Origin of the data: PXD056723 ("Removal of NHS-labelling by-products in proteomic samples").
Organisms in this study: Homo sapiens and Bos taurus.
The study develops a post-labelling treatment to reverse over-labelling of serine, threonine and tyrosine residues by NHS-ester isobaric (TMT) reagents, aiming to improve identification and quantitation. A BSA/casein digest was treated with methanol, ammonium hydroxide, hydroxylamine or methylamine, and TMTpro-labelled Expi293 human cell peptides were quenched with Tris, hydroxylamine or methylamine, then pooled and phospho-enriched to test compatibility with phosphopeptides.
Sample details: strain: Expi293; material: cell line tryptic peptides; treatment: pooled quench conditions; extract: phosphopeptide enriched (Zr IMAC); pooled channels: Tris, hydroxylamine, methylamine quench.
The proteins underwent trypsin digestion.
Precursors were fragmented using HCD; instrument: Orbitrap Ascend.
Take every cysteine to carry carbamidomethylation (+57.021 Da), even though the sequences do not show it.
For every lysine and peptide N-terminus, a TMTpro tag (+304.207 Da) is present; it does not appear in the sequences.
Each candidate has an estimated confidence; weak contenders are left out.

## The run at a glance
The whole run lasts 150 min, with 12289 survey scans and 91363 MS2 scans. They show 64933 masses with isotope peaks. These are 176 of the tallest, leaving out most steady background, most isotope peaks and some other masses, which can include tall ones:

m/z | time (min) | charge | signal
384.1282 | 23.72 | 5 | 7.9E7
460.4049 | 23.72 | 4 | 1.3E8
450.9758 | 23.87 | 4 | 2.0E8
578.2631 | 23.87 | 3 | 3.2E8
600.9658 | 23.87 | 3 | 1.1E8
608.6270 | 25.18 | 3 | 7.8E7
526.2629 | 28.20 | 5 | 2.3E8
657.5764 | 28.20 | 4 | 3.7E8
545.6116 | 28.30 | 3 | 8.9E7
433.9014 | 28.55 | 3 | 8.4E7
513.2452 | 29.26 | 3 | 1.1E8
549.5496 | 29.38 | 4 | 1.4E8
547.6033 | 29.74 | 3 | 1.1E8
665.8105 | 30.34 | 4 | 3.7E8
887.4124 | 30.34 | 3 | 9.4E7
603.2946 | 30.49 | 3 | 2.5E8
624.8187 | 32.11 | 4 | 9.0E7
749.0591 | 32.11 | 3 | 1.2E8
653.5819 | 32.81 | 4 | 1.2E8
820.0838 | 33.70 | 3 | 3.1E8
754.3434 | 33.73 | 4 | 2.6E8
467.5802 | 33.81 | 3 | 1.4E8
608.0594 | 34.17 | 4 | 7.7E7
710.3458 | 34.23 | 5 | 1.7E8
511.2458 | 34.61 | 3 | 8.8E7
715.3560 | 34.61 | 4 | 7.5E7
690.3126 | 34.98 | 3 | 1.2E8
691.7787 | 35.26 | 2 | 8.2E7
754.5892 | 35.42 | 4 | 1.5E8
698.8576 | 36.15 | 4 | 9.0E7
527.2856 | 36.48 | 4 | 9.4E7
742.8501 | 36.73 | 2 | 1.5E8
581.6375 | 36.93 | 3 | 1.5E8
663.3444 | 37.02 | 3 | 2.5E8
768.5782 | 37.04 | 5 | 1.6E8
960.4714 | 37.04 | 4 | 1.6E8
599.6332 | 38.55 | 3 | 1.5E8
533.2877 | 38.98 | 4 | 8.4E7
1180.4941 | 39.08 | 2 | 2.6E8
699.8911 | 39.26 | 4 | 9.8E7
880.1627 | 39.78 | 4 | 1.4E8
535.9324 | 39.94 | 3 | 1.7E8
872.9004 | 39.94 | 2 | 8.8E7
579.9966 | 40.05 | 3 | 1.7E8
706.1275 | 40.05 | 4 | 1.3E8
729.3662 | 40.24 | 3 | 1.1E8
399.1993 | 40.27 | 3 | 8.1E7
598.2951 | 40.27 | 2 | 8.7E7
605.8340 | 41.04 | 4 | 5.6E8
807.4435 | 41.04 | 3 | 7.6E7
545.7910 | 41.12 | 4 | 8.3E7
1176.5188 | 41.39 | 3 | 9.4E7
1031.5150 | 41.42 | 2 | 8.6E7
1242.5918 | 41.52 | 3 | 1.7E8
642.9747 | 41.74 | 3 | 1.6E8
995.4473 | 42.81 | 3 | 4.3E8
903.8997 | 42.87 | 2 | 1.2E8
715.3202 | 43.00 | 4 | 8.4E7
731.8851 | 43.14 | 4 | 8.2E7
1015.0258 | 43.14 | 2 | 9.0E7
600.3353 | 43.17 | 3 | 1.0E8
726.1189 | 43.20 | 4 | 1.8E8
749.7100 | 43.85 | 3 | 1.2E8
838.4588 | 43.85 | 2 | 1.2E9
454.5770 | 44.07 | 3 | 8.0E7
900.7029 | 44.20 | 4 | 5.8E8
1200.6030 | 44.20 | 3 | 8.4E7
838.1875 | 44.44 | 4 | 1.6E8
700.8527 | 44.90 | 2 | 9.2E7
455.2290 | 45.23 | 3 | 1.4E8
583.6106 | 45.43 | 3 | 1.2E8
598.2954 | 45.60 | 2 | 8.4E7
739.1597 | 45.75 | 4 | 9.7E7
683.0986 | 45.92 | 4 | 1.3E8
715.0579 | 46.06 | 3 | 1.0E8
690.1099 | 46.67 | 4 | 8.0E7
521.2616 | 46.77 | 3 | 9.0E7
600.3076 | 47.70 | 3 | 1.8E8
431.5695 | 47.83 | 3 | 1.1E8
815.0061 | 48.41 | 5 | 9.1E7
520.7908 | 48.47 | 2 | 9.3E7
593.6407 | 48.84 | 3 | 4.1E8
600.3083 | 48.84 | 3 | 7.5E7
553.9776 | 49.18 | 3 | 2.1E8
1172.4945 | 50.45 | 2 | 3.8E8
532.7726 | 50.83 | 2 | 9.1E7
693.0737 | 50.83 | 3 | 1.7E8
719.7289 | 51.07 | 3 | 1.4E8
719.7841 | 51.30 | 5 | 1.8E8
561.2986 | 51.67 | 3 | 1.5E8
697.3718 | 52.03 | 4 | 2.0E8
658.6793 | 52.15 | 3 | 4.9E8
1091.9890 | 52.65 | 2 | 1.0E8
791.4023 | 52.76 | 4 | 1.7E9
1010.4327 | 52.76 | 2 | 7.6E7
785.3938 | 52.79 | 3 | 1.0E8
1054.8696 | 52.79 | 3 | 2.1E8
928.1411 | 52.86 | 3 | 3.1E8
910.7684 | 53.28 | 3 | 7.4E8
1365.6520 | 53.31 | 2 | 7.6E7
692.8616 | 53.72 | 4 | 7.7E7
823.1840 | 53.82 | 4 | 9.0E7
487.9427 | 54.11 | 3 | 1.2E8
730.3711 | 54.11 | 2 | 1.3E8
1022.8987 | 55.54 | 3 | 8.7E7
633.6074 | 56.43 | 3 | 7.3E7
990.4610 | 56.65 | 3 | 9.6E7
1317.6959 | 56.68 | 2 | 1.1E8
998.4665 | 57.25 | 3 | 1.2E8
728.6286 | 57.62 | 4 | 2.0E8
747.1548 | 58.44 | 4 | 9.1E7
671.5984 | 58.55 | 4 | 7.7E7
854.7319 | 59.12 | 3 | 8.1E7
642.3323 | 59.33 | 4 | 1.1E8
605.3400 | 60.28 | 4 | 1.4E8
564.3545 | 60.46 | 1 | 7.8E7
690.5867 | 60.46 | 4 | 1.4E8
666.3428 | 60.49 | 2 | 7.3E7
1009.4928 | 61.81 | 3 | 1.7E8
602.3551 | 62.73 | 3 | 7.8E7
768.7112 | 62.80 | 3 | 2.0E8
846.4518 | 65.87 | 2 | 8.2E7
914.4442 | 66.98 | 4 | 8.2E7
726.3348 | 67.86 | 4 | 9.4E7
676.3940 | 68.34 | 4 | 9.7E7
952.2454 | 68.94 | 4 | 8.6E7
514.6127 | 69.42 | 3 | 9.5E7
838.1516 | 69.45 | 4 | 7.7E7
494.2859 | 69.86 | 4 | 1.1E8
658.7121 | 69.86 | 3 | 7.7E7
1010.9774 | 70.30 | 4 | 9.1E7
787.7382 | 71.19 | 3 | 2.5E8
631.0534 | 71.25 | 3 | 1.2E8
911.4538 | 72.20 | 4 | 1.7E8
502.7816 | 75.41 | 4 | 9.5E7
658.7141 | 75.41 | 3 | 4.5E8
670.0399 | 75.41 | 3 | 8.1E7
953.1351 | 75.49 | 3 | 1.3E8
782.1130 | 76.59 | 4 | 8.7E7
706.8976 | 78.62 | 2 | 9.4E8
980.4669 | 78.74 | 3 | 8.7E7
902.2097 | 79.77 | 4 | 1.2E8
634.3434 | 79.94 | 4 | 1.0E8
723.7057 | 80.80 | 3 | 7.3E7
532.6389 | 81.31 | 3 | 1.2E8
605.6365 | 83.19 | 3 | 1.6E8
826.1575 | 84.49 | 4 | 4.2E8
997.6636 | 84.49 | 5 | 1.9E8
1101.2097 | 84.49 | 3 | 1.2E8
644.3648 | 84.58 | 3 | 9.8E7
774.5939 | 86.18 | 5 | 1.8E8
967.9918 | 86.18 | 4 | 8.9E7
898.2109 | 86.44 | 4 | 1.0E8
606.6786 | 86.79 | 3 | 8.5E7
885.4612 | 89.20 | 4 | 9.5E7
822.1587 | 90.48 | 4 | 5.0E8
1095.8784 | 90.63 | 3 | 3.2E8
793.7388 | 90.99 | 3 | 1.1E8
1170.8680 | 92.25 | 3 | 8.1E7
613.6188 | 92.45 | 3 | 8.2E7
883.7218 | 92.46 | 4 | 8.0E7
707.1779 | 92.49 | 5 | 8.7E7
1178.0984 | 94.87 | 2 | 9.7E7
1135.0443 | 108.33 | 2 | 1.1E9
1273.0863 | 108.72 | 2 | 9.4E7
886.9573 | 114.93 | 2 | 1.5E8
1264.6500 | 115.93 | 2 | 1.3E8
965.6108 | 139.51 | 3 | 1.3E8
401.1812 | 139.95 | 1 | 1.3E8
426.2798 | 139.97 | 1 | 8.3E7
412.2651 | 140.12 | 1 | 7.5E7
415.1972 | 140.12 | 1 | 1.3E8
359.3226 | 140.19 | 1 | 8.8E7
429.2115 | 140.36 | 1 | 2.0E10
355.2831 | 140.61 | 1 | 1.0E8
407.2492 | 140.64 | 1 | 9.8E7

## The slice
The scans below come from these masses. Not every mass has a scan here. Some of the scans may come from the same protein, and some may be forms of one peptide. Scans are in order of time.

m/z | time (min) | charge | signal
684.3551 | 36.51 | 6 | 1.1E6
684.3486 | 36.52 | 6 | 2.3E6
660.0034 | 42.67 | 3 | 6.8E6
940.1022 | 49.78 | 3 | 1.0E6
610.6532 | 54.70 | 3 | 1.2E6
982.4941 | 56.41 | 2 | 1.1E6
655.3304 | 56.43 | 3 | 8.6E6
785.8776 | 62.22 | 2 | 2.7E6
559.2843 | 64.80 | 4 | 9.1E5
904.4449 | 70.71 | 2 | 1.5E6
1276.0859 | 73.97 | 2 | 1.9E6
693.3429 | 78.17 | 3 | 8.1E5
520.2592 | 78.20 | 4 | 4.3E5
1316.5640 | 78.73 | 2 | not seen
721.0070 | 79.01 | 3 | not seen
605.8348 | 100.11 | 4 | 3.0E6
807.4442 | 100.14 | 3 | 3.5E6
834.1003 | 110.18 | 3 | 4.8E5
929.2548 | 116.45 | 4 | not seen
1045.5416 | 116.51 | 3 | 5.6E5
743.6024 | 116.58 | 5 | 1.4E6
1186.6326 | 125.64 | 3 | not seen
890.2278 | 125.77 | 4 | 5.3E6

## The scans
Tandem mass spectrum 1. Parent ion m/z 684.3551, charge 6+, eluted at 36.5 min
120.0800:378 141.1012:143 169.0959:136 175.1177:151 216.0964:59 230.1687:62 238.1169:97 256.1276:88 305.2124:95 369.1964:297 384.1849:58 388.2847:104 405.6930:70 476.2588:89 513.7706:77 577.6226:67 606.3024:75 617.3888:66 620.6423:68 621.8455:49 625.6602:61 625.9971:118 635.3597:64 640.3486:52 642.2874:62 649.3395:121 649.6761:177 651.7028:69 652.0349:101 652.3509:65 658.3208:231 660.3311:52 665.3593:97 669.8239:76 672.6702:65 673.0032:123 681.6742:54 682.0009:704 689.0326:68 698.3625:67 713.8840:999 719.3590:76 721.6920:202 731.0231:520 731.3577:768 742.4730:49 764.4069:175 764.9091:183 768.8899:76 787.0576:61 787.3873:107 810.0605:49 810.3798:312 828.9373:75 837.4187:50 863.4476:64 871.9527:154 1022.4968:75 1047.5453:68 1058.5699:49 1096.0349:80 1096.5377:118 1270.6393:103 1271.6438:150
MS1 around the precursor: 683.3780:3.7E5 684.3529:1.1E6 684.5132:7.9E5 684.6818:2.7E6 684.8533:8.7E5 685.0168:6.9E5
Interpretation: RRS(+79.97)LEPAENVHGAGGGAFPASQTPSKPASADGHR (good)
From: Proto-oncogene tyrosine-protein kinase Src (SRC, P12931)
Fragment ions: 120.08 (immonium F), 141.10 (int(PA-28)), 169.10 (int(PA)), 175.12 (y1), 216.10 (int(SQ)), 238.12 (int(PAS-18)), 256.13 (int(PAS)), 305.21 (cleaved tag), 369.20 (y3), 384.18 (int(PASQ)), 405.69 (y8^2), 476.26 (y11^3), 513.77 (b5^2), 577.62 (b12^3), 617.39 (int(PSK)), 621.85 (y9^2), 642.29 (y6), 658.32 (b16^3), 665.36 (y10^2), 682.00 (b17^3), 713.88 (y11^2), 719.36 (b9^2), 731.02 (b18^3), 731.36 (b18^3 13C), 764.41 (y12^2), 764.91 (y12^2 13C), 768.89 (b10^2), 787.06 (b20^3), 787.39 (b20^3 13C), 810.38 (y8), 837.42 (b11^2), 871.95 (y14^2), 1022.50 (b17^2), 1096.03 (b18^2), 1096.54 (b18^2 13C)

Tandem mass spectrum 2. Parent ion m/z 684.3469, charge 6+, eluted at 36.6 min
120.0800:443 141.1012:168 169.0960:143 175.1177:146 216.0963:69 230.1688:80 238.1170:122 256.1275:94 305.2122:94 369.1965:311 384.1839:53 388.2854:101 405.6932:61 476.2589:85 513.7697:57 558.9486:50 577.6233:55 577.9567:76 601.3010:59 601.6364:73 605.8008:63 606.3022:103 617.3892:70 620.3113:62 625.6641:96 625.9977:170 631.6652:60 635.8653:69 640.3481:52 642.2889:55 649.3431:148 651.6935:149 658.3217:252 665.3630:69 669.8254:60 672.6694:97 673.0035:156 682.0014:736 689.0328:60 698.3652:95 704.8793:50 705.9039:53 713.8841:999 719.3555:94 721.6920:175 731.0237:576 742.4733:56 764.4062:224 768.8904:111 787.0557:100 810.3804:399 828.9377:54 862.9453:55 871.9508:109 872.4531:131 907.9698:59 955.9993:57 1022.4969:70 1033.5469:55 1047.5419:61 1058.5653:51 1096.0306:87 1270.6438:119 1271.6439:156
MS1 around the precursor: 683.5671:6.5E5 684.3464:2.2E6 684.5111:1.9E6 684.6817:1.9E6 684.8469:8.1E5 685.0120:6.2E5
Same precursor as scan 1 and at about the same time. The peaks in common include scan 1's y6, y8, y8^2, y10^2, y11^2, y11^3, y12^2 and y14^2.
Interpretation: RRS(+79.97)LEPAENVHGAGGGAFPASQTPSKPASADGHR (firm)
From: Proto-oncogene tyrosine-protein kinase Src (SRC, P12931)
Fragment ions: 120.08 (immonium F), 141.10 (int(PA-28)), 169.10 (int(PA)), 175.12 (y1), 216.10 (int(SQ)), 238.12 (int(PAS-18)), 256.13 (int(PAS)), 305.21 (cleaved tag), 369.20 (y3), 384.18 (int(PASQ)), 405.69 (y8^2), 476.26 (y11^3), 513.77 (b5^2), 577.62 (b12^3), 577.96 (b12^3 13C), 601.30 (b13^3), 601.64 (b13^3 13C), 617.39 (int(PSK)), 620.31 (b14^3), 642.29 (y6), 658.32 (b16^3), 665.36 (y10^2), 682.00 (b17^3), 704.88 (y11-18^2), 713.88 (y11^2), 719.36 (b9^2), 731.02 (b18^3), 764.41 (y12^2), 768.89 (b10^2), 787.06 (b20^3), 810.38 (y8), 862.95 (y14-18^2), 871.95 (y14^2), 872.45 (y14^2 13C), 956.00 (y16^2), 1022.50 (b17^2), 1096.03 (b18^2)

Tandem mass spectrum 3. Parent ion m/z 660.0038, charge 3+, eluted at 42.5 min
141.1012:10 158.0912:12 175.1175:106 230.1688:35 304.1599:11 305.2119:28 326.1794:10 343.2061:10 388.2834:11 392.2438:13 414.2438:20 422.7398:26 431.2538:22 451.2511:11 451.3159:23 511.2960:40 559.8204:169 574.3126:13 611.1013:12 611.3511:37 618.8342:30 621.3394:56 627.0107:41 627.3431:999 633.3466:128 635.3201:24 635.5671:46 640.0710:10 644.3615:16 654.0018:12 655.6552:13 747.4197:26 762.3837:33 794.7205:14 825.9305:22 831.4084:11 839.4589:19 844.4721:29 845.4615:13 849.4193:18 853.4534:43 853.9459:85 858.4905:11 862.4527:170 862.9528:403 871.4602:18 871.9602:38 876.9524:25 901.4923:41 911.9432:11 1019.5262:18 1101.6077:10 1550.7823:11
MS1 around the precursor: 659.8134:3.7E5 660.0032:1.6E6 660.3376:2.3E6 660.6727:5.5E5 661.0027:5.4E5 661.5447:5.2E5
Interpretation: SVS(+79.97)SDSLGPPRPAPAR (tentative); SVSS(+79.97)DSLGPPRPAPAR (tentative)
The peaks do not settle the modification site.
From: Calmodulin-regulated spectrin-associated protein 3 (CAMSAP3, Q9P1Y5)
Fragment ions for the leading candidate: 158.09 (y1-17), 175.12 (y1), 305.21 (cleaved tag), 326.18 (y3-17), 343.21 (y3), 392.24 (b1), 414.24 (y4), 422.74 (y8-17^2), 431.25 (y8^2), 451.25 (y9-17^2), 511.30 (y5), 559.82 (y11^2), 627.34 (precursor-98^3), 654.00 (precursor-18^3), 747.42 (y7-17), 762.38 (b5-98), 844.47 (y8-17), 849.42 (b6-98), 853.45 (b15-98^2), 901.49 (y9-17), 1019.53 (b8-98), 1101.61 (y11-17)

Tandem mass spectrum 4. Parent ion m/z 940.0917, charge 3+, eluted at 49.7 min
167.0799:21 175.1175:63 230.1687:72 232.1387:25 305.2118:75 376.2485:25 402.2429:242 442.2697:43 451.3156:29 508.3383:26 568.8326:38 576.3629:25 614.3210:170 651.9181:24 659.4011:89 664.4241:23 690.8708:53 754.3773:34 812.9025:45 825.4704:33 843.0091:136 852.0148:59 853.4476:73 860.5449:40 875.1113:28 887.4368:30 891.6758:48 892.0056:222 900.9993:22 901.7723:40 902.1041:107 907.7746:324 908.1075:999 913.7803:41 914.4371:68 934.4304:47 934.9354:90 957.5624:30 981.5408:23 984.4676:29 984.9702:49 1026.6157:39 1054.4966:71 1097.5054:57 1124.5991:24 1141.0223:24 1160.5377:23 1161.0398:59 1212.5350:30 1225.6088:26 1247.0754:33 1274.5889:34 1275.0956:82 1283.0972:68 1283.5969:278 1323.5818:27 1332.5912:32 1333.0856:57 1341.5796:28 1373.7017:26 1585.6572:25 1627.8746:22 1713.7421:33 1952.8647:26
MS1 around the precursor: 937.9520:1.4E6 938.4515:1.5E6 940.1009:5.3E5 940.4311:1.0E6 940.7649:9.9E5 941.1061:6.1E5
Interpretation: unknown

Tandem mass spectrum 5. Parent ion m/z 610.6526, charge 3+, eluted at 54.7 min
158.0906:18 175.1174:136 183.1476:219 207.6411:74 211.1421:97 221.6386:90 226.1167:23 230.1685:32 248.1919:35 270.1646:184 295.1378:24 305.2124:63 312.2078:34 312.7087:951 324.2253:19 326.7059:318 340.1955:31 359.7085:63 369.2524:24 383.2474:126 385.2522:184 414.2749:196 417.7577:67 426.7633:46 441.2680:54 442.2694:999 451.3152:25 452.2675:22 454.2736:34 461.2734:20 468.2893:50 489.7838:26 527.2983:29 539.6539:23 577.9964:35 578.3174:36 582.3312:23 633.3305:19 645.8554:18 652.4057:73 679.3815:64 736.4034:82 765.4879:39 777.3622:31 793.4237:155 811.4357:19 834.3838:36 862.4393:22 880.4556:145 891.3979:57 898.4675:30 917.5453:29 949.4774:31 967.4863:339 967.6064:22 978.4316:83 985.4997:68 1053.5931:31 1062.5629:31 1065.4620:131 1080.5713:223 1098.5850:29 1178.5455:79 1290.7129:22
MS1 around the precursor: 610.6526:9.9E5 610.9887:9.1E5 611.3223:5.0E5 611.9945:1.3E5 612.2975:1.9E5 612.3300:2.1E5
Interpretation: HPLLSSGGPQS(+79.97)PLR (firm)
From: Calmodulin-regulated spectrin-associated protein 3 (CAMSAP3, Q9P1Y5)
Fragment ions: 158.09 (y1-17), 175.12 (y1), 183.15 (int(PL-28)), 211.14 (int(PL)), 221.64 (b1^2), 226.12 (int(PQ)), 270.16 (b2^2), 305.21 (cleaved tag), 324.23 (int(PLL)), 326.71 (b3^2), 340.20 (y6-98^2), 383.25 (b4^2), 385.25 (y3), 414.27 (a1), 417.76 (b5-18^2), 426.76 (b5^2), 442.27 (b1), 454.27 (y4-98), 461.27 (b6-18^2), 489.78 (b7-18^2), 527.30 (b8^2), 578.00 (precursor-98^3), 582.33 (y5-98), 645.86 (y13-98^2), 652.41 (b3), 679.38 (y6-98), 736.40 (y7-98), 765.49 (b4), 777.36 (y6), 793.42 (y8-98), 834.38 (y7), 880.46 (y9-98), 891.40 (y8), 967.49 (y10-98), 978.43 (y9), 1053.59 (b8), 1065.46 (y10), 1080.57 (y11-98), 1178.55 (y11), 1290.71 (y13-98)

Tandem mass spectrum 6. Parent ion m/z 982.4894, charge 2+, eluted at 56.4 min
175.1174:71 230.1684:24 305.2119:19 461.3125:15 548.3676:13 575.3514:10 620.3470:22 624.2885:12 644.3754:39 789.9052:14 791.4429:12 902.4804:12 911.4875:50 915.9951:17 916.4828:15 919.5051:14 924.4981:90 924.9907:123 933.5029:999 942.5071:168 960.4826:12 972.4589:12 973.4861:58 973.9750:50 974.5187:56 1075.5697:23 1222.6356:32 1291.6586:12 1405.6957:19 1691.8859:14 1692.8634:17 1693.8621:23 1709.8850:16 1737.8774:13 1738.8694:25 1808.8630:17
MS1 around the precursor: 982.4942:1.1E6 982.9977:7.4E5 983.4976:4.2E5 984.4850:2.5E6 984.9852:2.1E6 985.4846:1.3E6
Interpretation: RNS(+79.97)FTPLSSSNTIR (firm)
From: 6-phosphofructo-2-kinase/fructose-2,6-bisphosphatase 2 (PFKFB2, O60825)
Fragment ions: 175.12 (y1), 305.21 (cleaved tag), 461.31 (b1), 575.35 (b2), 644.38 (b3-98), 789.91 (b12-98^2), 791.44 (b4-98), 933.50 (precursor-98^2), 972.46 (b5-18), 973.49 (precursor-18^2), 973.98 (precursor-17^2), 974.52 (y9), 1075.57 (y10), 1222.64 (y11), 1291.66 (y12-98), 1405.70 (y13-98), 1691.89 (b13-98)

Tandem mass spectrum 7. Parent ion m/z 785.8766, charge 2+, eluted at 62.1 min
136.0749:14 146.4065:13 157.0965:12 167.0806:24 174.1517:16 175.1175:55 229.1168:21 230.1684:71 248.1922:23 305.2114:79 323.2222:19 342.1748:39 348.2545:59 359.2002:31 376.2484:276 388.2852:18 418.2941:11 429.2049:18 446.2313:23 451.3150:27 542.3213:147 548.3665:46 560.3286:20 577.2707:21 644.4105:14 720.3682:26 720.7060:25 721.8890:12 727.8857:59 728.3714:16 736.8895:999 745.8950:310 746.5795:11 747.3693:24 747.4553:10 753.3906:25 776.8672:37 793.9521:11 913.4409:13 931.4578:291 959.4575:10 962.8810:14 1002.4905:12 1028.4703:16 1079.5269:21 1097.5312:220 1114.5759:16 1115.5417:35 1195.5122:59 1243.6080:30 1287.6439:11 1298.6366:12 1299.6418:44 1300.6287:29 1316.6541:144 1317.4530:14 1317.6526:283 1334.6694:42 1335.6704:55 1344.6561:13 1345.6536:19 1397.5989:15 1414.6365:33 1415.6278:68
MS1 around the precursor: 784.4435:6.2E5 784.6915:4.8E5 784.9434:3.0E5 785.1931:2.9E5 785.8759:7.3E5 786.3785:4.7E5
Interpretation: APS(+79.97)PSGLMSPSR (good)
From: Calmodulin-regulated spectrin-associated protein 3 (CAMSAP3, Q9P1Y5)
Fragment ions: 175.12 (y1), 305.21 (cleaved tag), 342.17 (y3-17), 348.25 (a1), 359.20 (y3), 376.25 (b1), 429.20 (y4-17), 446.23 (y4), 542.32 (b3-98), 577.27 (y5), 736.89 (precursor-98^2), 747.37 (y7), 776.87 (precursor-18^2), 913.44 (y9-18), 931.46 (y9), 1097.53 (y11-98), 1114.58 (b9-98), 1195.51 (y11)

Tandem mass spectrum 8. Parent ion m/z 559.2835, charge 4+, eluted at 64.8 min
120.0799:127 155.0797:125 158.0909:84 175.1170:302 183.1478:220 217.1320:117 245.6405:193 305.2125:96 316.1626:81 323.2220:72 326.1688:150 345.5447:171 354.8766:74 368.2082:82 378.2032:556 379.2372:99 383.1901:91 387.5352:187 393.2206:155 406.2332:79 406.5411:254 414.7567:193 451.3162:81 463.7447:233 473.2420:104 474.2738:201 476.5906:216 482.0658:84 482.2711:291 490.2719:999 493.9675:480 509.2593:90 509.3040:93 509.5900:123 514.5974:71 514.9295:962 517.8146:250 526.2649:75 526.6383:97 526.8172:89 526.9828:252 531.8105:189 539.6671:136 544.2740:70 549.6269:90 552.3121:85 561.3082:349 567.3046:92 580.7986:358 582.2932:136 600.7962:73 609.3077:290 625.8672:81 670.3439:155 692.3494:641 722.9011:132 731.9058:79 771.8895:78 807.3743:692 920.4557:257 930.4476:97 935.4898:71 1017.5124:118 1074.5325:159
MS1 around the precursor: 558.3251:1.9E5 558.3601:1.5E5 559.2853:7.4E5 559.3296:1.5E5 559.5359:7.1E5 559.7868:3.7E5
Interpretation: RRAS(+79.97)APHGPLDMAPFAR (firm)
From: Sesquipedalian-1 (PHETA1, Q8N4B1)
Fragment ions: 120.08 (immonium F), 155.08 (int(GP)), 158.09 (y1-17), 175.12 (y1), 245.64 (y4^2), 305.21 (cleaved tag), 316.16 (int(APF)), 326.17 (int(PLD)), 379.24 (b4-98^2), 383.19 (int(GPLD)), 387.54 (b7^3), 393.22 (y3), 406.54 (b8^3), 414.76 (b5-98^2), 463.74 (b5^2), 473.24 (y4-17), 476.59 (b10^3), 490.27 (y4), 509.26 (y9^2), 514.93 (b11^3), 531.81 (b7-98^2), 561.31 (y5), 580.80 (b7^2), 582.29 (b13^3), 600.80 (b8-17^2), 609.31 (b8^2), 692.35 (y6), 722.90 (b11-98^2), 771.89 (b11^2), 807.37 (y7), 920.46 (y8), 1017.51 (y9), 1074.53 (y10)

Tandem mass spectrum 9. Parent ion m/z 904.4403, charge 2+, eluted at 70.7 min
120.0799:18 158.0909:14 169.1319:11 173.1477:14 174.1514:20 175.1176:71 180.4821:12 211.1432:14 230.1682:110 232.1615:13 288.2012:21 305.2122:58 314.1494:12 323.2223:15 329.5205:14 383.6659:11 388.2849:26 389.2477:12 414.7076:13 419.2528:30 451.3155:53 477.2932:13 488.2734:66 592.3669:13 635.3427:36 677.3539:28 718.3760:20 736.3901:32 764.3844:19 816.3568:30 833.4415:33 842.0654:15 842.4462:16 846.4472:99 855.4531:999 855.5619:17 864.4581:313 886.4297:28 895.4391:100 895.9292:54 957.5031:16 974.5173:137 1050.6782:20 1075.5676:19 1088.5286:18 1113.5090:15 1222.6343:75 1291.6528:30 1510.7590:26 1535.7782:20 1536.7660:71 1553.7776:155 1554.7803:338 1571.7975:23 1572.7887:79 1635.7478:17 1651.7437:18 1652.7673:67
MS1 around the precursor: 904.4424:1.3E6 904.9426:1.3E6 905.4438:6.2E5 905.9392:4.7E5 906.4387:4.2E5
Compared with scan 6, the neutral mass is about 156.10 Da lighter. Shared peaks include scan 6's y1, y9, y10 and y11. Shifted by that mass: that scan's b2 to 419.25 (b1 here).
Interpretation: NS(+79.97)FTPLSSSNTIR (firm)
From: 6-phosphofructo-2-kinase/fructose-2,6-bisphosphatase 2 (PFKFB2, O60825)
Fragment ions: 120.08 (immonium F), 158.09 (y1-17), 175.12 (y1), 211.14 (int(PL)), 288.20 (y2), 305.21 (cleaved tag), 389.25 (y3), 419.25 (b1), 488.27 (b2-98), 635.34 (b3-98), 677.35 (y6), 736.39 (b4-98), 764.38 (y7), 816.36 (b4-18), 833.44 (b5-98), 855.45 (precursor-98^2), 895.44 (precursor-18^2), 895.93 (precursor-17^2), 974.52 (y9), 1075.57 (y10), 1222.63 (y11), 1291.65 (y12-98), 1535.78 (b12-98)

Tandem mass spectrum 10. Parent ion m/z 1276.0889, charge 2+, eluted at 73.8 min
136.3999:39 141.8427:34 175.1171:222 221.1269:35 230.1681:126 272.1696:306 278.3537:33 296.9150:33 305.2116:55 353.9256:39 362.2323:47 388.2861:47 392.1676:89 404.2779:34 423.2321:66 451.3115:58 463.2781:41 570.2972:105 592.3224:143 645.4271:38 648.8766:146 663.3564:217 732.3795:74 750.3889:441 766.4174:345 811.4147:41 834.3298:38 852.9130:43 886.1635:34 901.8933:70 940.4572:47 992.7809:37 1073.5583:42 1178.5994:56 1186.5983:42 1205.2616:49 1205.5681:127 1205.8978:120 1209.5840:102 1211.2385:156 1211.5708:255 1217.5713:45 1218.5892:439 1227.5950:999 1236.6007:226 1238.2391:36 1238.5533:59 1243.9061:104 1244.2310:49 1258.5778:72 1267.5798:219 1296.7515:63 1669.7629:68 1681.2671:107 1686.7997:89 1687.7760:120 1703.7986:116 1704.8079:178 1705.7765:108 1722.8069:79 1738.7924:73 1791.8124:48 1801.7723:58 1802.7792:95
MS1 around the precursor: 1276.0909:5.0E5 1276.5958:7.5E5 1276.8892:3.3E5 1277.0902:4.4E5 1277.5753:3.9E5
Interpretation: GTEASPPQNNSGSSS(+79.97)PVFTFR (fair); GTEASPPQNNSGSS(+79.97)SPVFTFR (speculative); GTEASPPQNNSGS(+79.97)SSPVFTFR (speculative); GTEASPPQNNS(+79.97)GSSSPVFTFR (speculative)
The peaks do not settle the modification site.
From: Calmodulin-regulated spectrin-associated protein 3 (CAMSAP3, Q9P1Y5)
Fragment ions for the leading candidate: 175.12 (y1), 305.21 (cleaved tag), 362.23 (b1), 423.23 (y3), 463.28 (b2), 570.30 (y4), 592.32 (b3), 663.36 (b4), 732.38 (b5-18), 750.39 (b5), 766.42 (y6), 1186.60 (b9), 1687.78 (b15-98), 1703.80 (y16-98), 1704.81 (y16-98 13C), 1801.77 (y16), 1802.78 (y16 13C)

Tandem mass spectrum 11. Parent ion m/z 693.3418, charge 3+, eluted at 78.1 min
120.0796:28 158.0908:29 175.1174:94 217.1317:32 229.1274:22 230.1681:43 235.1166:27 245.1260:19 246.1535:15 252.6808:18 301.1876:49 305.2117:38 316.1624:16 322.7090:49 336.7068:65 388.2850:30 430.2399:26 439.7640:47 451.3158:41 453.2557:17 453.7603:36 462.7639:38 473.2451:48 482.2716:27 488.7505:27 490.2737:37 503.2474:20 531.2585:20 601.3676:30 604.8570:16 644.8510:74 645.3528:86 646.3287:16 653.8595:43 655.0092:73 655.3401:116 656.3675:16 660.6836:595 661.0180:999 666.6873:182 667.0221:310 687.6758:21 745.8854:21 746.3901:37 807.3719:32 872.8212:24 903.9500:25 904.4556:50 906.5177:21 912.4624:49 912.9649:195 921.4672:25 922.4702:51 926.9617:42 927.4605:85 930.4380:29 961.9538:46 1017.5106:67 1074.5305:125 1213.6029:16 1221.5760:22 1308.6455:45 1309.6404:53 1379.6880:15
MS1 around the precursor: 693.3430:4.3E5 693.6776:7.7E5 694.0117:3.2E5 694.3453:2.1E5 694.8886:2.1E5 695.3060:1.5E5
Against scan 8, the neutral mass is about 156.10 Da lighter. Shared peaks include that scan's y1, y4, y7, y9 and y10. Shifted by that mass, divided by the ion's charge: that scan's b8^2 to 531.26 (b7^2 here).
Interpretation: RAS(+79.97)APHGPLDMAPFAR (firm)
From: Sesquipedalian-1 (PHETA1, Q8N4B1)
Fragment ions: 120.08 (immonium F), 158.09 (y1-17), 175.12 (y1), 229.13 (y2-17), 246.15 (y2), 301.19 (b3-98^2), 305.21 (cleaved tag), 316.16 (int(APF)), 336.71 (b4-98^2), 453.76 (b6-98^2), 473.25 (y4-17), 482.27 (b7-98^2), 490.27 (y4), 531.26 (b7^2), 601.37 (b3-98), 644.85 (b10-98^2), 645.35 (b10-98^2 13C), 660.68 (precursor-98^3), 661.02 (precursor-98^3 13C), 745.89 (b12-98^2), 746.39 (b12-98^2 13C), 807.37 (y7), 906.52 (b6-98), 1017.51 (y9), 1074.53 (y10), 1308.65 (y12), 1309.64 (y12 13C), 1379.69 (y13)

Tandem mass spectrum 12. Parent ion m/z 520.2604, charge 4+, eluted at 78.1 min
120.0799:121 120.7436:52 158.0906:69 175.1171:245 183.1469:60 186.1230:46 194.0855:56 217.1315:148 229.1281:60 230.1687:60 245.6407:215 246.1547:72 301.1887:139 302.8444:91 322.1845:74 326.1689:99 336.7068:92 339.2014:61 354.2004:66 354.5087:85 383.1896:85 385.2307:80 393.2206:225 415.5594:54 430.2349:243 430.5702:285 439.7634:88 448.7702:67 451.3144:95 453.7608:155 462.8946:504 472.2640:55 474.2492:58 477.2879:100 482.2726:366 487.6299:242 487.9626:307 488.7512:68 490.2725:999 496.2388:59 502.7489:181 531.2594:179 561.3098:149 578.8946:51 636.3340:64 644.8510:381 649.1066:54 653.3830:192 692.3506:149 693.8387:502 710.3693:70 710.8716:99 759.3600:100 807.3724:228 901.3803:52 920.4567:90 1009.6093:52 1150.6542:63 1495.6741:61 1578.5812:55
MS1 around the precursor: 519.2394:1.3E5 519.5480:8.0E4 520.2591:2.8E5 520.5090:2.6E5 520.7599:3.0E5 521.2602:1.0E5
Same neutral mass as scan 11, at another charge and at about the same time. Shared peaks include scan 11's b7^2, y1, y2, y4 and y7.
Interpretation: RAS(+79.97)APHGPLDMAPFAR (firm)
From: Sesquipedalian-1 (PHETA1, Q8N4B1)
Fragment ions: 120.08 (immonium F), 158.09 (y1-17), 175.12 (y1), 229.13 (y2-17), 245.64 (y4^2), 246.15 (y2), 301.19 (b3-98^2), 326.17 (int(PLD)), 336.71 (b4-98^2), 354.51 (b7^3), 383.19 (int(GPLD)), 385.23 (b5-98^2), 393.22 (y3), 453.76 (b6-98^2), 462.89 (b10^3), 472.26 (y4-18), 482.27 (b7-98^2), 490.27 (y4), 502.75 (b6^2), 531.26 (b7^2), 561.31 (y5), 644.85 (b10-98^2), 692.35 (y6), 693.84 (b10^2), 710.37 (b11-98^2), 710.87 (b11-98^2 13C), 759.36 (b11^2), 807.37 (y7), 920.46 (y8)

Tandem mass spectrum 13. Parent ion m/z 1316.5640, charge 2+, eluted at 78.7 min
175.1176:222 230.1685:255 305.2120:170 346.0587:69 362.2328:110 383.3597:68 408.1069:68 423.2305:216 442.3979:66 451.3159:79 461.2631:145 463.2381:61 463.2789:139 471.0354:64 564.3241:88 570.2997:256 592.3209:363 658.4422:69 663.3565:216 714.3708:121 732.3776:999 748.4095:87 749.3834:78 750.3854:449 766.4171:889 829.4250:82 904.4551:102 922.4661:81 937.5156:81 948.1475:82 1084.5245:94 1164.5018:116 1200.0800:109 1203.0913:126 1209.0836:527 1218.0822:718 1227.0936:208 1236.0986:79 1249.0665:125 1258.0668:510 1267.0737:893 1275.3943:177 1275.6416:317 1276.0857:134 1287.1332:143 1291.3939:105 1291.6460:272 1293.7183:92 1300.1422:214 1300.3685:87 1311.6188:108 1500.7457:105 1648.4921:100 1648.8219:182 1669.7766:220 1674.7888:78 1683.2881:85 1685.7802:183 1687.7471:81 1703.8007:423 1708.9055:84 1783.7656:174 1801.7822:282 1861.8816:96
Interpretation: GTEAS(+79.97)PPQNNSGSSS(+79.97)PVFTFR isolated at M+1 (tentative); GTEASPPQNNS(+79.97)GSSS(+79.97)PVFTFR isolated at M+1 (speculative); GTEAS(+79.97)PPQNNSGSS(+79.97)SPVFTFR isolated at M+1 (speculative)
The peaks do not settle the modification site.
From: Calmodulin-regulated spectrin-associated protein 3 (CAMSAP3, Q9P1Y5)
Fragment ions for the leading candidate: 175.12 (y1), 305.21 (cleaved tag), 362.23 (b1), 423.23 (y3), 463.28 (b2), 564.32 (a3), 570.30 (y4), 592.32 (b3), 663.36 (b4), 732.38 (b5-98), 748.41 (y6-18), 766.42 (y6), 829.43 (b6-98), 922.47 (y8-98), 1164.50 (y10), 1267.07 (precursor-98^2), 1703.80 (y16-98), 1783.77 (y16-18), 1801.78 (y16)

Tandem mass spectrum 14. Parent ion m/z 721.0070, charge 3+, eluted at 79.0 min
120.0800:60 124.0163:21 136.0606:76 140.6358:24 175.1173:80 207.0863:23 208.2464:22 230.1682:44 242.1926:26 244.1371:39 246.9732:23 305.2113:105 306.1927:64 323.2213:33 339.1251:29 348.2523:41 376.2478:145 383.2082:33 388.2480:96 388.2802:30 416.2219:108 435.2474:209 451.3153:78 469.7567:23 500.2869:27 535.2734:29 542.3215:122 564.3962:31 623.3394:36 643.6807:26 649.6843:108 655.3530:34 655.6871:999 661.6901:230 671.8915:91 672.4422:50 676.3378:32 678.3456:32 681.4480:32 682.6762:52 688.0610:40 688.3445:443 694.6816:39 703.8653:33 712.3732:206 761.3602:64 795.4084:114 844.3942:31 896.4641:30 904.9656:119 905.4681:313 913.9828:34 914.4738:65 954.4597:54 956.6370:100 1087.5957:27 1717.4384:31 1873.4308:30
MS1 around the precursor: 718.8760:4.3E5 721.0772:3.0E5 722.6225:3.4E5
Interpretation: APS(+79.97)PSGLMS(+79.97)PSRLPGSR (good)
From: Calmodulin-regulated spectrin-associated protein 3 (CAMSAP3, Q9P1Y5)
Fragment ions: 175.12 (y1), 244.14 (y2-18), 305.21 (cleaved tag), 348.25 (a1), 376.25 (b1), 416.22 (y4), 435.25 (y8^2), 469.76 (y9-98^2), 535.27 (y10-98^2), 542.32 (b3-98), 688.34 (precursor-98^3), 712.37 (y14-98^2), 761.36 (y14^2), 844.39 (y16-98^2)

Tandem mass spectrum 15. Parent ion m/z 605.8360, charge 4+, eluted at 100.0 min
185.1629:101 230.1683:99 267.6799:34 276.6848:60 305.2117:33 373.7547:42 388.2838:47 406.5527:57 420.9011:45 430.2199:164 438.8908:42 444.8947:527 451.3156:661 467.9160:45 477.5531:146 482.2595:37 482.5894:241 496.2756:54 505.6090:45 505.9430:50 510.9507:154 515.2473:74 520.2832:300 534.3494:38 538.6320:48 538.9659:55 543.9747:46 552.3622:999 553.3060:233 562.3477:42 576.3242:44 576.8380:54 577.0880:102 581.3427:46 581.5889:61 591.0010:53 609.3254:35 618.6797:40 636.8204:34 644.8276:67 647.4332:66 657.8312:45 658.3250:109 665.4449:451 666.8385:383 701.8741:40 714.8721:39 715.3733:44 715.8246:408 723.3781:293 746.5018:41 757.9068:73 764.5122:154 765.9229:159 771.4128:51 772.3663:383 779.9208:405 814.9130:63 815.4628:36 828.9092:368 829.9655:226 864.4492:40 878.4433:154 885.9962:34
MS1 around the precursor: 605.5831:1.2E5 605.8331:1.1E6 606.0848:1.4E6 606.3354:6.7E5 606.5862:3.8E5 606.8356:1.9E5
Interpretation: S(+79.97)TSRDRLDDIIVLTK (tentative); STS(+79.97)RDRLDDIIVLTK (speculative); ST(+79.97)SRDRLDDIIVLTK (speculative)
The peaks do not settle the modification site.
From: LysM and putative peptidoglycan-binding domain-containing protein 3 (LYSMD3, Q7Z3D4)
Fragment ions for the leading candidate: 267.68 (y2-18^2), 276.68 (y2^2), 305.21 (cleaved tag), 373.75 (y4-18^2), 451.32 (y1), 477.55 (b9^3), 515.25 (b10^3), 534.35 (y2-18), 552.36 (y2), 581.34 (precursor-98^4), 581.59 (precursor-98^4 13C), 609.33 (b8-98^2), 647.43 (y3-18), 665.44 (y3), 666.84 (b9-98^2), 715.82 (b9^2), 723.38 (b10-98^2), 746.50 (y4-18), 764.51 (y4), 772.37 (b10^2), 779.92 (b11-98^2), 828.91 (b11^2), 878.44 (b12^2), 886.00 (b13-98^2)

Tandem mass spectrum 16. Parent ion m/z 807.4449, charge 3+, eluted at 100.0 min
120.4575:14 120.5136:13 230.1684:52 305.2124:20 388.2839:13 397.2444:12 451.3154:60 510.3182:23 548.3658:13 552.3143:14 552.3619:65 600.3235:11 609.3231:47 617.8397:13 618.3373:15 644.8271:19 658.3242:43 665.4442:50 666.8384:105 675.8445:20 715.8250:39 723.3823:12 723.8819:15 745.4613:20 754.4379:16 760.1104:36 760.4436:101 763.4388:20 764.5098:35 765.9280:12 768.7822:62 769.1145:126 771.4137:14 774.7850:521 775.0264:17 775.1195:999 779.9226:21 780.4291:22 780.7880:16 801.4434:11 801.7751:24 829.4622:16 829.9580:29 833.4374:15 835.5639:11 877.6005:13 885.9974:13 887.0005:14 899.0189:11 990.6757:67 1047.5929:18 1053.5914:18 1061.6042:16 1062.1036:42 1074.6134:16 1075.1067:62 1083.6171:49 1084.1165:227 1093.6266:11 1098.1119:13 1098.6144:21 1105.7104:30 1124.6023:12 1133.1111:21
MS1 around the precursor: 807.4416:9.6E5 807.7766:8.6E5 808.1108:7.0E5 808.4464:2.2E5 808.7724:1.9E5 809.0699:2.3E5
Interpretation: S(+79.97)TSRDRLDDIIVLTK (tentative); STS(+79.97)RDRLDDIIVLTK (speculative); ST(+79.97)SRDRLDDIIVLTK (speculative)
The peaks do not settle the modification site.
From: LysM and putative peptidoglycan-binding domain-containing protein 3 (LYSMD3, Q7Z3D4)
Fragment ions for the leading candidate: 305.21 (cleaved tag), 451.32 (y1), 552.36 (y2), 609.32 (b8-98^2), 665.44 (y3), 666.84 (b9-98^2), 715.83 (b9^2), 723.38 (b10-98^2), 723.88 (b10-98^2 13C), 745.46 (y10^2), 764.51 (y4), 774.79 (precursor-98^3), 775.12 (precursor-98^3 13C), 779.92 (b11-98^2), 780.43 (b11-98^2 13C), 801.44 (precursor-18^3), 801.78 (precursor-17^3), 829.46 (b12-98^2), 829.96 (b12-98^2 13C), 833.44 (b5-98), 877.60 (y5), 886.00 (b13-98^2), 990.68 (y6), 1105.71 (y7)

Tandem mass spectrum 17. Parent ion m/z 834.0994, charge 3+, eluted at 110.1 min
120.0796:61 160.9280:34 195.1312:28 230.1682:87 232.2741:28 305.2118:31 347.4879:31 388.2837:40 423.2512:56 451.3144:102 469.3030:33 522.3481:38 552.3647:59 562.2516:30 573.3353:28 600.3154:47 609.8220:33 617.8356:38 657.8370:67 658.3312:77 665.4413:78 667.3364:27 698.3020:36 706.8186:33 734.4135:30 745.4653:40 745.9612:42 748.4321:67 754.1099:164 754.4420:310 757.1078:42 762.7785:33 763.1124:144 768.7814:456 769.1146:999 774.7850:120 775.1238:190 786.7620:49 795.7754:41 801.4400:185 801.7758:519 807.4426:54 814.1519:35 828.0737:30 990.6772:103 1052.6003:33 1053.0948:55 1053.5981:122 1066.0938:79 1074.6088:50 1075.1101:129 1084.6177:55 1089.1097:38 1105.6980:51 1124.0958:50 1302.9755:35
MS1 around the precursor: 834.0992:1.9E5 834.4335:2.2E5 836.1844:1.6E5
Interpretation: S(+79.97)TS(+79.97)RDRLDDIIVLTK (tentative); S(+79.97)T(+79.97)SRDRLDDIIVLTK (speculative); ST(+79.97)S(+79.97)RDRLDDIIVLTK (speculative)
The peaks do not settle the modification site.
From: LysM and putative peptidoglycan-binding domain-containing protein 3 (LYSMD3, Q7Z3D4)
Fragment ions for the leading candidate: 305.21 (cleaved tag), 451.31 (y1), 552.36 (y2), 665.44 (y3), 698.30 (b8^2), 706.82 (b9-98^2), 745.47 (y10^2), 745.96 (y10^2 13C), 801.44 (precursor-98^3), 801.78 (precursor-98^3 13C), 990.68 (y6), 1105.70 (y7)

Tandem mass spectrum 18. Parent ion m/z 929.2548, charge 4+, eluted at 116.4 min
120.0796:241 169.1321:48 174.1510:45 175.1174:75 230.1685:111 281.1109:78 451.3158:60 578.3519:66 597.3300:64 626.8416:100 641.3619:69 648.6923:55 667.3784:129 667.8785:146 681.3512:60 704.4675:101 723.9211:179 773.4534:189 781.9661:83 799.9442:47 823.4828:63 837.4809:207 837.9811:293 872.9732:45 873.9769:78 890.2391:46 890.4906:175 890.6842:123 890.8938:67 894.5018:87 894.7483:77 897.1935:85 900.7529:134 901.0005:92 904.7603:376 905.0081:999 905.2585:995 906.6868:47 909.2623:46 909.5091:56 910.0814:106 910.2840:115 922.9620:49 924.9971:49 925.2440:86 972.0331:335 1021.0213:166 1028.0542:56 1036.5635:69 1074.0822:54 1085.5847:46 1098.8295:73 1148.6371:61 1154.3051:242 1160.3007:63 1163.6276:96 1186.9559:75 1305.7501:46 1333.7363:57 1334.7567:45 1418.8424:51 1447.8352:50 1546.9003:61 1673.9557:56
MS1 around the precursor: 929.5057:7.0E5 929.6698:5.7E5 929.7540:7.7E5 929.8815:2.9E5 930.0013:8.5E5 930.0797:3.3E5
Interpretation: LIRPEYAWIVQPVSGAVYDRPGAS(+79.97)PKR (good)
From: Nuclear pore complex protein Nup160 (NUP160, Q12769)
Fragment ions: 175.12 (y1), 626.84 (y8^2), 667.38 (b8^2), 667.88 (b8^2 13C), 704.47 (y3), 723.92 (b9^2), 773.45 (b10^2), 837.48 (b11^2), 837.98 (b11^2 13C), 873.98 (y14-98^2), 904.76 (precursor-98^4), 905.01 (precursor-98^4 13C), 905.26 (precursor-98^4 13C2), 922.96 (y14^2), 925.00 (precursor-17^4), 925.24 (precursor-17^4 13C), 972.03 (y16-98^2), 1021.02 (y16^2), 1305.75 (a8), 1333.74 (b8), 1673.96 (b11)

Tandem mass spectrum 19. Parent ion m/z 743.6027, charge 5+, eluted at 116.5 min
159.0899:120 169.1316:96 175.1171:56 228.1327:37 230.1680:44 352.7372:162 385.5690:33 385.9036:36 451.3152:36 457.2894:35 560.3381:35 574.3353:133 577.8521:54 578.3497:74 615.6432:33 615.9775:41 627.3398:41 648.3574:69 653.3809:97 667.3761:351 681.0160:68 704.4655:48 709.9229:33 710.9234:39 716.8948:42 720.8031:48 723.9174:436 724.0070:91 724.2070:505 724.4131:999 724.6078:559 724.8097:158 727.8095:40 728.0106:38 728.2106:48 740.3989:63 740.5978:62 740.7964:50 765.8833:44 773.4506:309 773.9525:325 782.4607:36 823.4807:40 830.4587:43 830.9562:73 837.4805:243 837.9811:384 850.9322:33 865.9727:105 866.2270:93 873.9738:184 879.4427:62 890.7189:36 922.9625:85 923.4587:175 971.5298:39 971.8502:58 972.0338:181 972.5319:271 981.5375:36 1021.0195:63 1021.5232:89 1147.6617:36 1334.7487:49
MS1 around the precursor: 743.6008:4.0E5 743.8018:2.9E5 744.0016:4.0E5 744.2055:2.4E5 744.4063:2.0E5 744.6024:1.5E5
Same neutral mass as scan 18, in a different charge state and at about the same time. The peaks in common include that scan's b8^2, b9^2, b10^2, b11^2, y1, y3, y14^2 and y16^2.
Interpretation: LIRPEYAWIVQPVSGAVYDRPGAS(+79.97)PKR (firm)
From: Nuclear pore complex protein Nup160 (NUP160, Q12769)
Fragment ions: 159.09 (immonium W), 175.12 (y1), 228.13 (int(GAV)), 352.74 (y3^2), 457.29 (b5^2), 574.34 (b7^2), 577.85 (y8-98^2), 578.35 (y8-98^2 13C), 615.64 (y14^3), 615.98 (y14^3 13C), 667.38 (b8^2), 681.02 (y16^3), 704.47 (y3), 716.89 (y10-98^2), 723.92 (b9^2), 724.01 (precursor-98^5), 765.88 (y10^2), 773.45 (b10^2), 773.95 (b10^2 13C), 830.46 (y13-98^2), 830.96 (y13-98^2 13C), 837.48 (b11^2), 837.98 (b11^2 13C), 850.93 (y12^2), 873.97 (y14-98^2), 879.44 (y13^2), 922.96 (y14^2), 923.46 (y14^2 13C), 972.03 (y16-98^2), 972.53 (y16-98^2 13C), 1021.02 (y16^2), 1021.52 (y16^2 13C), 1147.66 (b7)

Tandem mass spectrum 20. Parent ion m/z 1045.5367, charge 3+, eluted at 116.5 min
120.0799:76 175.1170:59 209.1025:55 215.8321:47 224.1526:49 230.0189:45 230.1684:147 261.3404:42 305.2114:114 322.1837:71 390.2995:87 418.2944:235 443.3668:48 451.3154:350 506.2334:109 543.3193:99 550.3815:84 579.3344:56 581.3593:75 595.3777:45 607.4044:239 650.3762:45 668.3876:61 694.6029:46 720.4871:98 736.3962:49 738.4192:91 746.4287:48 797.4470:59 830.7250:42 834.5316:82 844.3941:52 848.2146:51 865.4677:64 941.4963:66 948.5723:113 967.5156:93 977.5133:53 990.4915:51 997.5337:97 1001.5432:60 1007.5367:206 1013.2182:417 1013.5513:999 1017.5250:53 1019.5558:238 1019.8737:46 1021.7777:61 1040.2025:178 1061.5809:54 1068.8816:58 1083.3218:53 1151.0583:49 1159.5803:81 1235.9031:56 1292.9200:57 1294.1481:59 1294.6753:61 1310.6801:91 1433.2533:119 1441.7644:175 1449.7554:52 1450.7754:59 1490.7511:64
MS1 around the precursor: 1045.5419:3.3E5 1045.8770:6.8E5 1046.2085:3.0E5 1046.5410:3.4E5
Interpretation: IYSQS(+79.97)TLSLSTVANEAHNNLGVK (fair); IYSQST(+79.97)LSLSTVANEAHNNLGVK (speculative); IYS(+79.97)QSTLSLSTVANEAHNNLGVK (speculative)
The peaks do not settle the modification site.
From: Calmodulin-regulated spectrin-associated protein 3 (CAMSAP3, Q9P1Y5)
Fragment ions for the leading candidate: 305.21 (cleaved tag), 390.30 (a1), 418.29 (b1), 451.32 (y1), 543.32 (y7^2), 550.38 (y2), 581.36 (b2), 607.40 (y3), 650.38 (b3-18), 668.39 (b3), 720.49 (y4), 834.53 (y5), 865.47 (b5-98), 948.57 (y6)

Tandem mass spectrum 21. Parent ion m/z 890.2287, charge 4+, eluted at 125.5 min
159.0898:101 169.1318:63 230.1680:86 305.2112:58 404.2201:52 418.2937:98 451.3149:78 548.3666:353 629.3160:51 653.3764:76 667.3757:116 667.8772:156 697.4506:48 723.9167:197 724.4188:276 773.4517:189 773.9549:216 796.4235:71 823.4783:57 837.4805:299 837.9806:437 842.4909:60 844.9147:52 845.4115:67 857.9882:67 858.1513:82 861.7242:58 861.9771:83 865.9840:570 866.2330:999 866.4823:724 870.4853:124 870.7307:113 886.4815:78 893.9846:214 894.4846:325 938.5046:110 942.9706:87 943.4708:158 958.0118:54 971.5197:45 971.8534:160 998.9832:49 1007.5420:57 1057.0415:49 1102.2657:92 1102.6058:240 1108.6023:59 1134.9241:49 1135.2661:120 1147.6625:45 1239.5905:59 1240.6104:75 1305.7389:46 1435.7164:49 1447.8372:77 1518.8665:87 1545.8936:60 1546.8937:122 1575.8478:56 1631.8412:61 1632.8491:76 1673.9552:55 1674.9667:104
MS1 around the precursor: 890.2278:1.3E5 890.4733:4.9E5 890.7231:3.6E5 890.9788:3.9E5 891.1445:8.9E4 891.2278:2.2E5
Compared with scan 19, this peptide measures about 156.09 Da lighter. Recurring here: scan 19's b7, b8^2, b9^2, b10^2 and b11^2. Shifted by that mass, divided by the ion's charge: that scan's y3 to 548.37 (y2 here), y14^2 to 844.91 (y13^2 here), y16^2 to 942.97 (y15^2 here).
Interpretation: LIRPEYAWIVQPVSGAVYDRPGAS(+79.97)PK (good); LIRPEYAWIVQPVS(+79.97)GAVYDRPGASPK (speculative)
The peaks do not settle the modification site.
From: Nuclear pore complex protein Nup160 (NUP160, Q12769)
Fragment ions for the leading candidate: 159.09 (immonium W), 305.21 (cleaved tag), 418.29 (b1), 451.31 (y1), 548.37 (y2), 667.38 (b8^2), 667.88 (b8^2 13C), 723.92 (b9^2), 724.42 (b9^2 13C), 773.45 (b10^2), 773.95 (b10^2 13C), 837.48 (b11^2), 837.98 (b11^2 13C), 842.49 (y6-98), 844.91 (y13^2), 845.41 (y13^2 13C), 893.98 (y15-98^2), 894.48 (y15-98^2 13C), 942.97 (y15^2), 943.47 (y15^2 13C), 958.01 (y16-98^2), 1007.54 (y17-98^2), 1147.66 (b7), 1545.89 (b10), 1673.96 (b11), 1674.97 (b11 13C)

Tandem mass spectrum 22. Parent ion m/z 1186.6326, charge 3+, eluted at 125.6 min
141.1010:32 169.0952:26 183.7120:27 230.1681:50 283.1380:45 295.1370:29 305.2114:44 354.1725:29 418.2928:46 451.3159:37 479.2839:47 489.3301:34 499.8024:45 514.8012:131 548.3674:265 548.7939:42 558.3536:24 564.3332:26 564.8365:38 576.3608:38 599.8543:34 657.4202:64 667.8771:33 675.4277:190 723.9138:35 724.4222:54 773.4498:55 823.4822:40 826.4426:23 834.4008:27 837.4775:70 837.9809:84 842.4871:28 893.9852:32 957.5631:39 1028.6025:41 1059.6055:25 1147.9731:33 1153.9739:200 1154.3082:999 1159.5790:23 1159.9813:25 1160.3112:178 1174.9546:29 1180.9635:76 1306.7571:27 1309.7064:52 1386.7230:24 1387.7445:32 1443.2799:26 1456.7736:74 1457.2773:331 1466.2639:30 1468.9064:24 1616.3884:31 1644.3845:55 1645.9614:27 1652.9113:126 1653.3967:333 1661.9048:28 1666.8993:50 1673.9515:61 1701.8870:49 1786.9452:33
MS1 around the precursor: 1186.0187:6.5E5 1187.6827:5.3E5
Same neutral mass as scan 21, in a different charge state and at about the same time. The peaks in common include that scan's b1, b9^2, b10^2, b11, b11^2, y1 and y2.
Interpretation: LIRPEYAWIVQPVSGAVYDRPGAS(+79.97)PK (good)
From: Nuclear pore complex protein Nup160 (NUP160, Q12769)
Fragment ions: 305.21 (cleaved tag), 418.29 (b1), 451.32 (y1), 499.80 (y7-98^2), 548.37 (y2), 548.79 (y7^2), 723.91 (b9^2), 773.45 (b10^2), 837.48 (b11^2), 837.98 (b11^2 13C), 842.49 (y6-98), 893.99 (y15-98^2), 1059.61 (b6-17), 1153.97 (precursor-98^3), 1180.96 (precursor-17^3), 1309.71 (b20^2), 1456.77 (b24-98^2), 1645.96 (a11), 1673.95 (b11), 1786.95 (y15-98)

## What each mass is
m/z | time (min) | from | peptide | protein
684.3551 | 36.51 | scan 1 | RRS(+79.97)LEPAENVHGAGGGAFPASQTPSKPASADGHR | SRC
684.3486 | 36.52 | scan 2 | RRS(+79.97)LEPAENVHGAGGGAFPASQTPSKPASADGHR | SRC
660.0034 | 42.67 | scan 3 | SVS(+79.97)SDSLGPPRPAPAR (site uncertain) | CAMSAP3
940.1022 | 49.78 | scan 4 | unassigned | -
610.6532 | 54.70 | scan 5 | HPLLSSGGPQS(+79.97)PLR | CAMSAP3
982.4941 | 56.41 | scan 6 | RNS(+79.97)FTPLSSSNTIR | PFKFB2
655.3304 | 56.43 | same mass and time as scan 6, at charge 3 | RNS(+79.97)FTPLSSSNTIR | PFKFB2
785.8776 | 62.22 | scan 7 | APS(+79.97)PSGLMSPSR | CAMSAP3
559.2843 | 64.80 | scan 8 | RRAS(+79.97)APHGPLDMAPFAR | PHETA1
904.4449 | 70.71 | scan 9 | NS(+79.97)FTPLSSSNTIR | PFKFB2
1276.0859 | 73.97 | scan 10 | GTEASPPQNNSGSSS(+79.97)PVFTFR (site uncertain) | CAMSAP3
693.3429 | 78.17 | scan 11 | RAS(+79.97)APHGPLDMAPFAR | PHETA1
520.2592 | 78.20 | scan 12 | RAS(+79.97)APHGPLDMAPFAR | PHETA1
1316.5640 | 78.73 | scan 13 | GTEAS(+79.97)PPQNNSGSSS(+79.97)PVFTFR isolated at M+1 (site uncertain) | CAMSAP3
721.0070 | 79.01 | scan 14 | APS(+79.97)PSGLMS(+79.97)PSRLPGSR | CAMSAP3
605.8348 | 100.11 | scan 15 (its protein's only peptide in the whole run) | S(+79.97)TSRDRLDDIIVLTK (site uncertain) | LYSMD3 (rests on one peptide)
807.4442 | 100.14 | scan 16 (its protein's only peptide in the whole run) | S(+79.97)TSRDRLDDIIVLTK (site uncertain) | LYSMD3 (rests on one peptide)
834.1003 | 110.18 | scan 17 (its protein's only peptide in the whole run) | S(+79.97)TS(+79.97)RDRLDDIIVLTK (site uncertain) | LYSMD3 (rests on one peptide)
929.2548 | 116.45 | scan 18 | LIRPEYAWIVQPVSGAVYDRPGAS(+79.97)PKR | NUP160
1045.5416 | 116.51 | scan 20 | IYSQS(+79.97)TLSLSTVANEAHNNLGVK (site uncertain) | CAMSAP3
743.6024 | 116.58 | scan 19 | LIRPEYAWIVQPVSGAVYDRPGAS(+79.97)PKR | NUP160
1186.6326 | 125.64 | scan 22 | LIRPEYAWIVQPVSGAVYDRPGAS(+79.97)PK | NUP160
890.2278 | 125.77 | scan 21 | LIRPEYAWIVQPVSGAVYDRPGAS(+79.97)PK (site uncertain) | NUP160

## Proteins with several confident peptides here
- Scans 3, 5, 7, 10, 13, 14 and 20: 6 peptides of Calmodulin-regulated spectrin-associated protein 3 (CAMSAP3, Q9P1Y5). These scans cover residues 337-371, 429-444, 1044-1066 and 1072-1088 of its 1249 residues.
- Scans 6 and 9: 2 peptides of 6-phosphofructo-2-kinase/fructose-2,6-bisphosphatase 2 (PFKFB2, O60825). These scans cover residues 464-477 of its 505 residues.
- Scans 8, 11 and 12: 2 peptides of Sesquipedalian-1 (PHETA1, Q8N4B1). These scans cover residues 210-226 of its 249 residues.
- Scans 18, 19, 21 and 22: 2 peptides of Nuclear pore complex protein Nup160 (NUP160, Q12769). These scans cover residues 1134-1160 of its 1436 residues.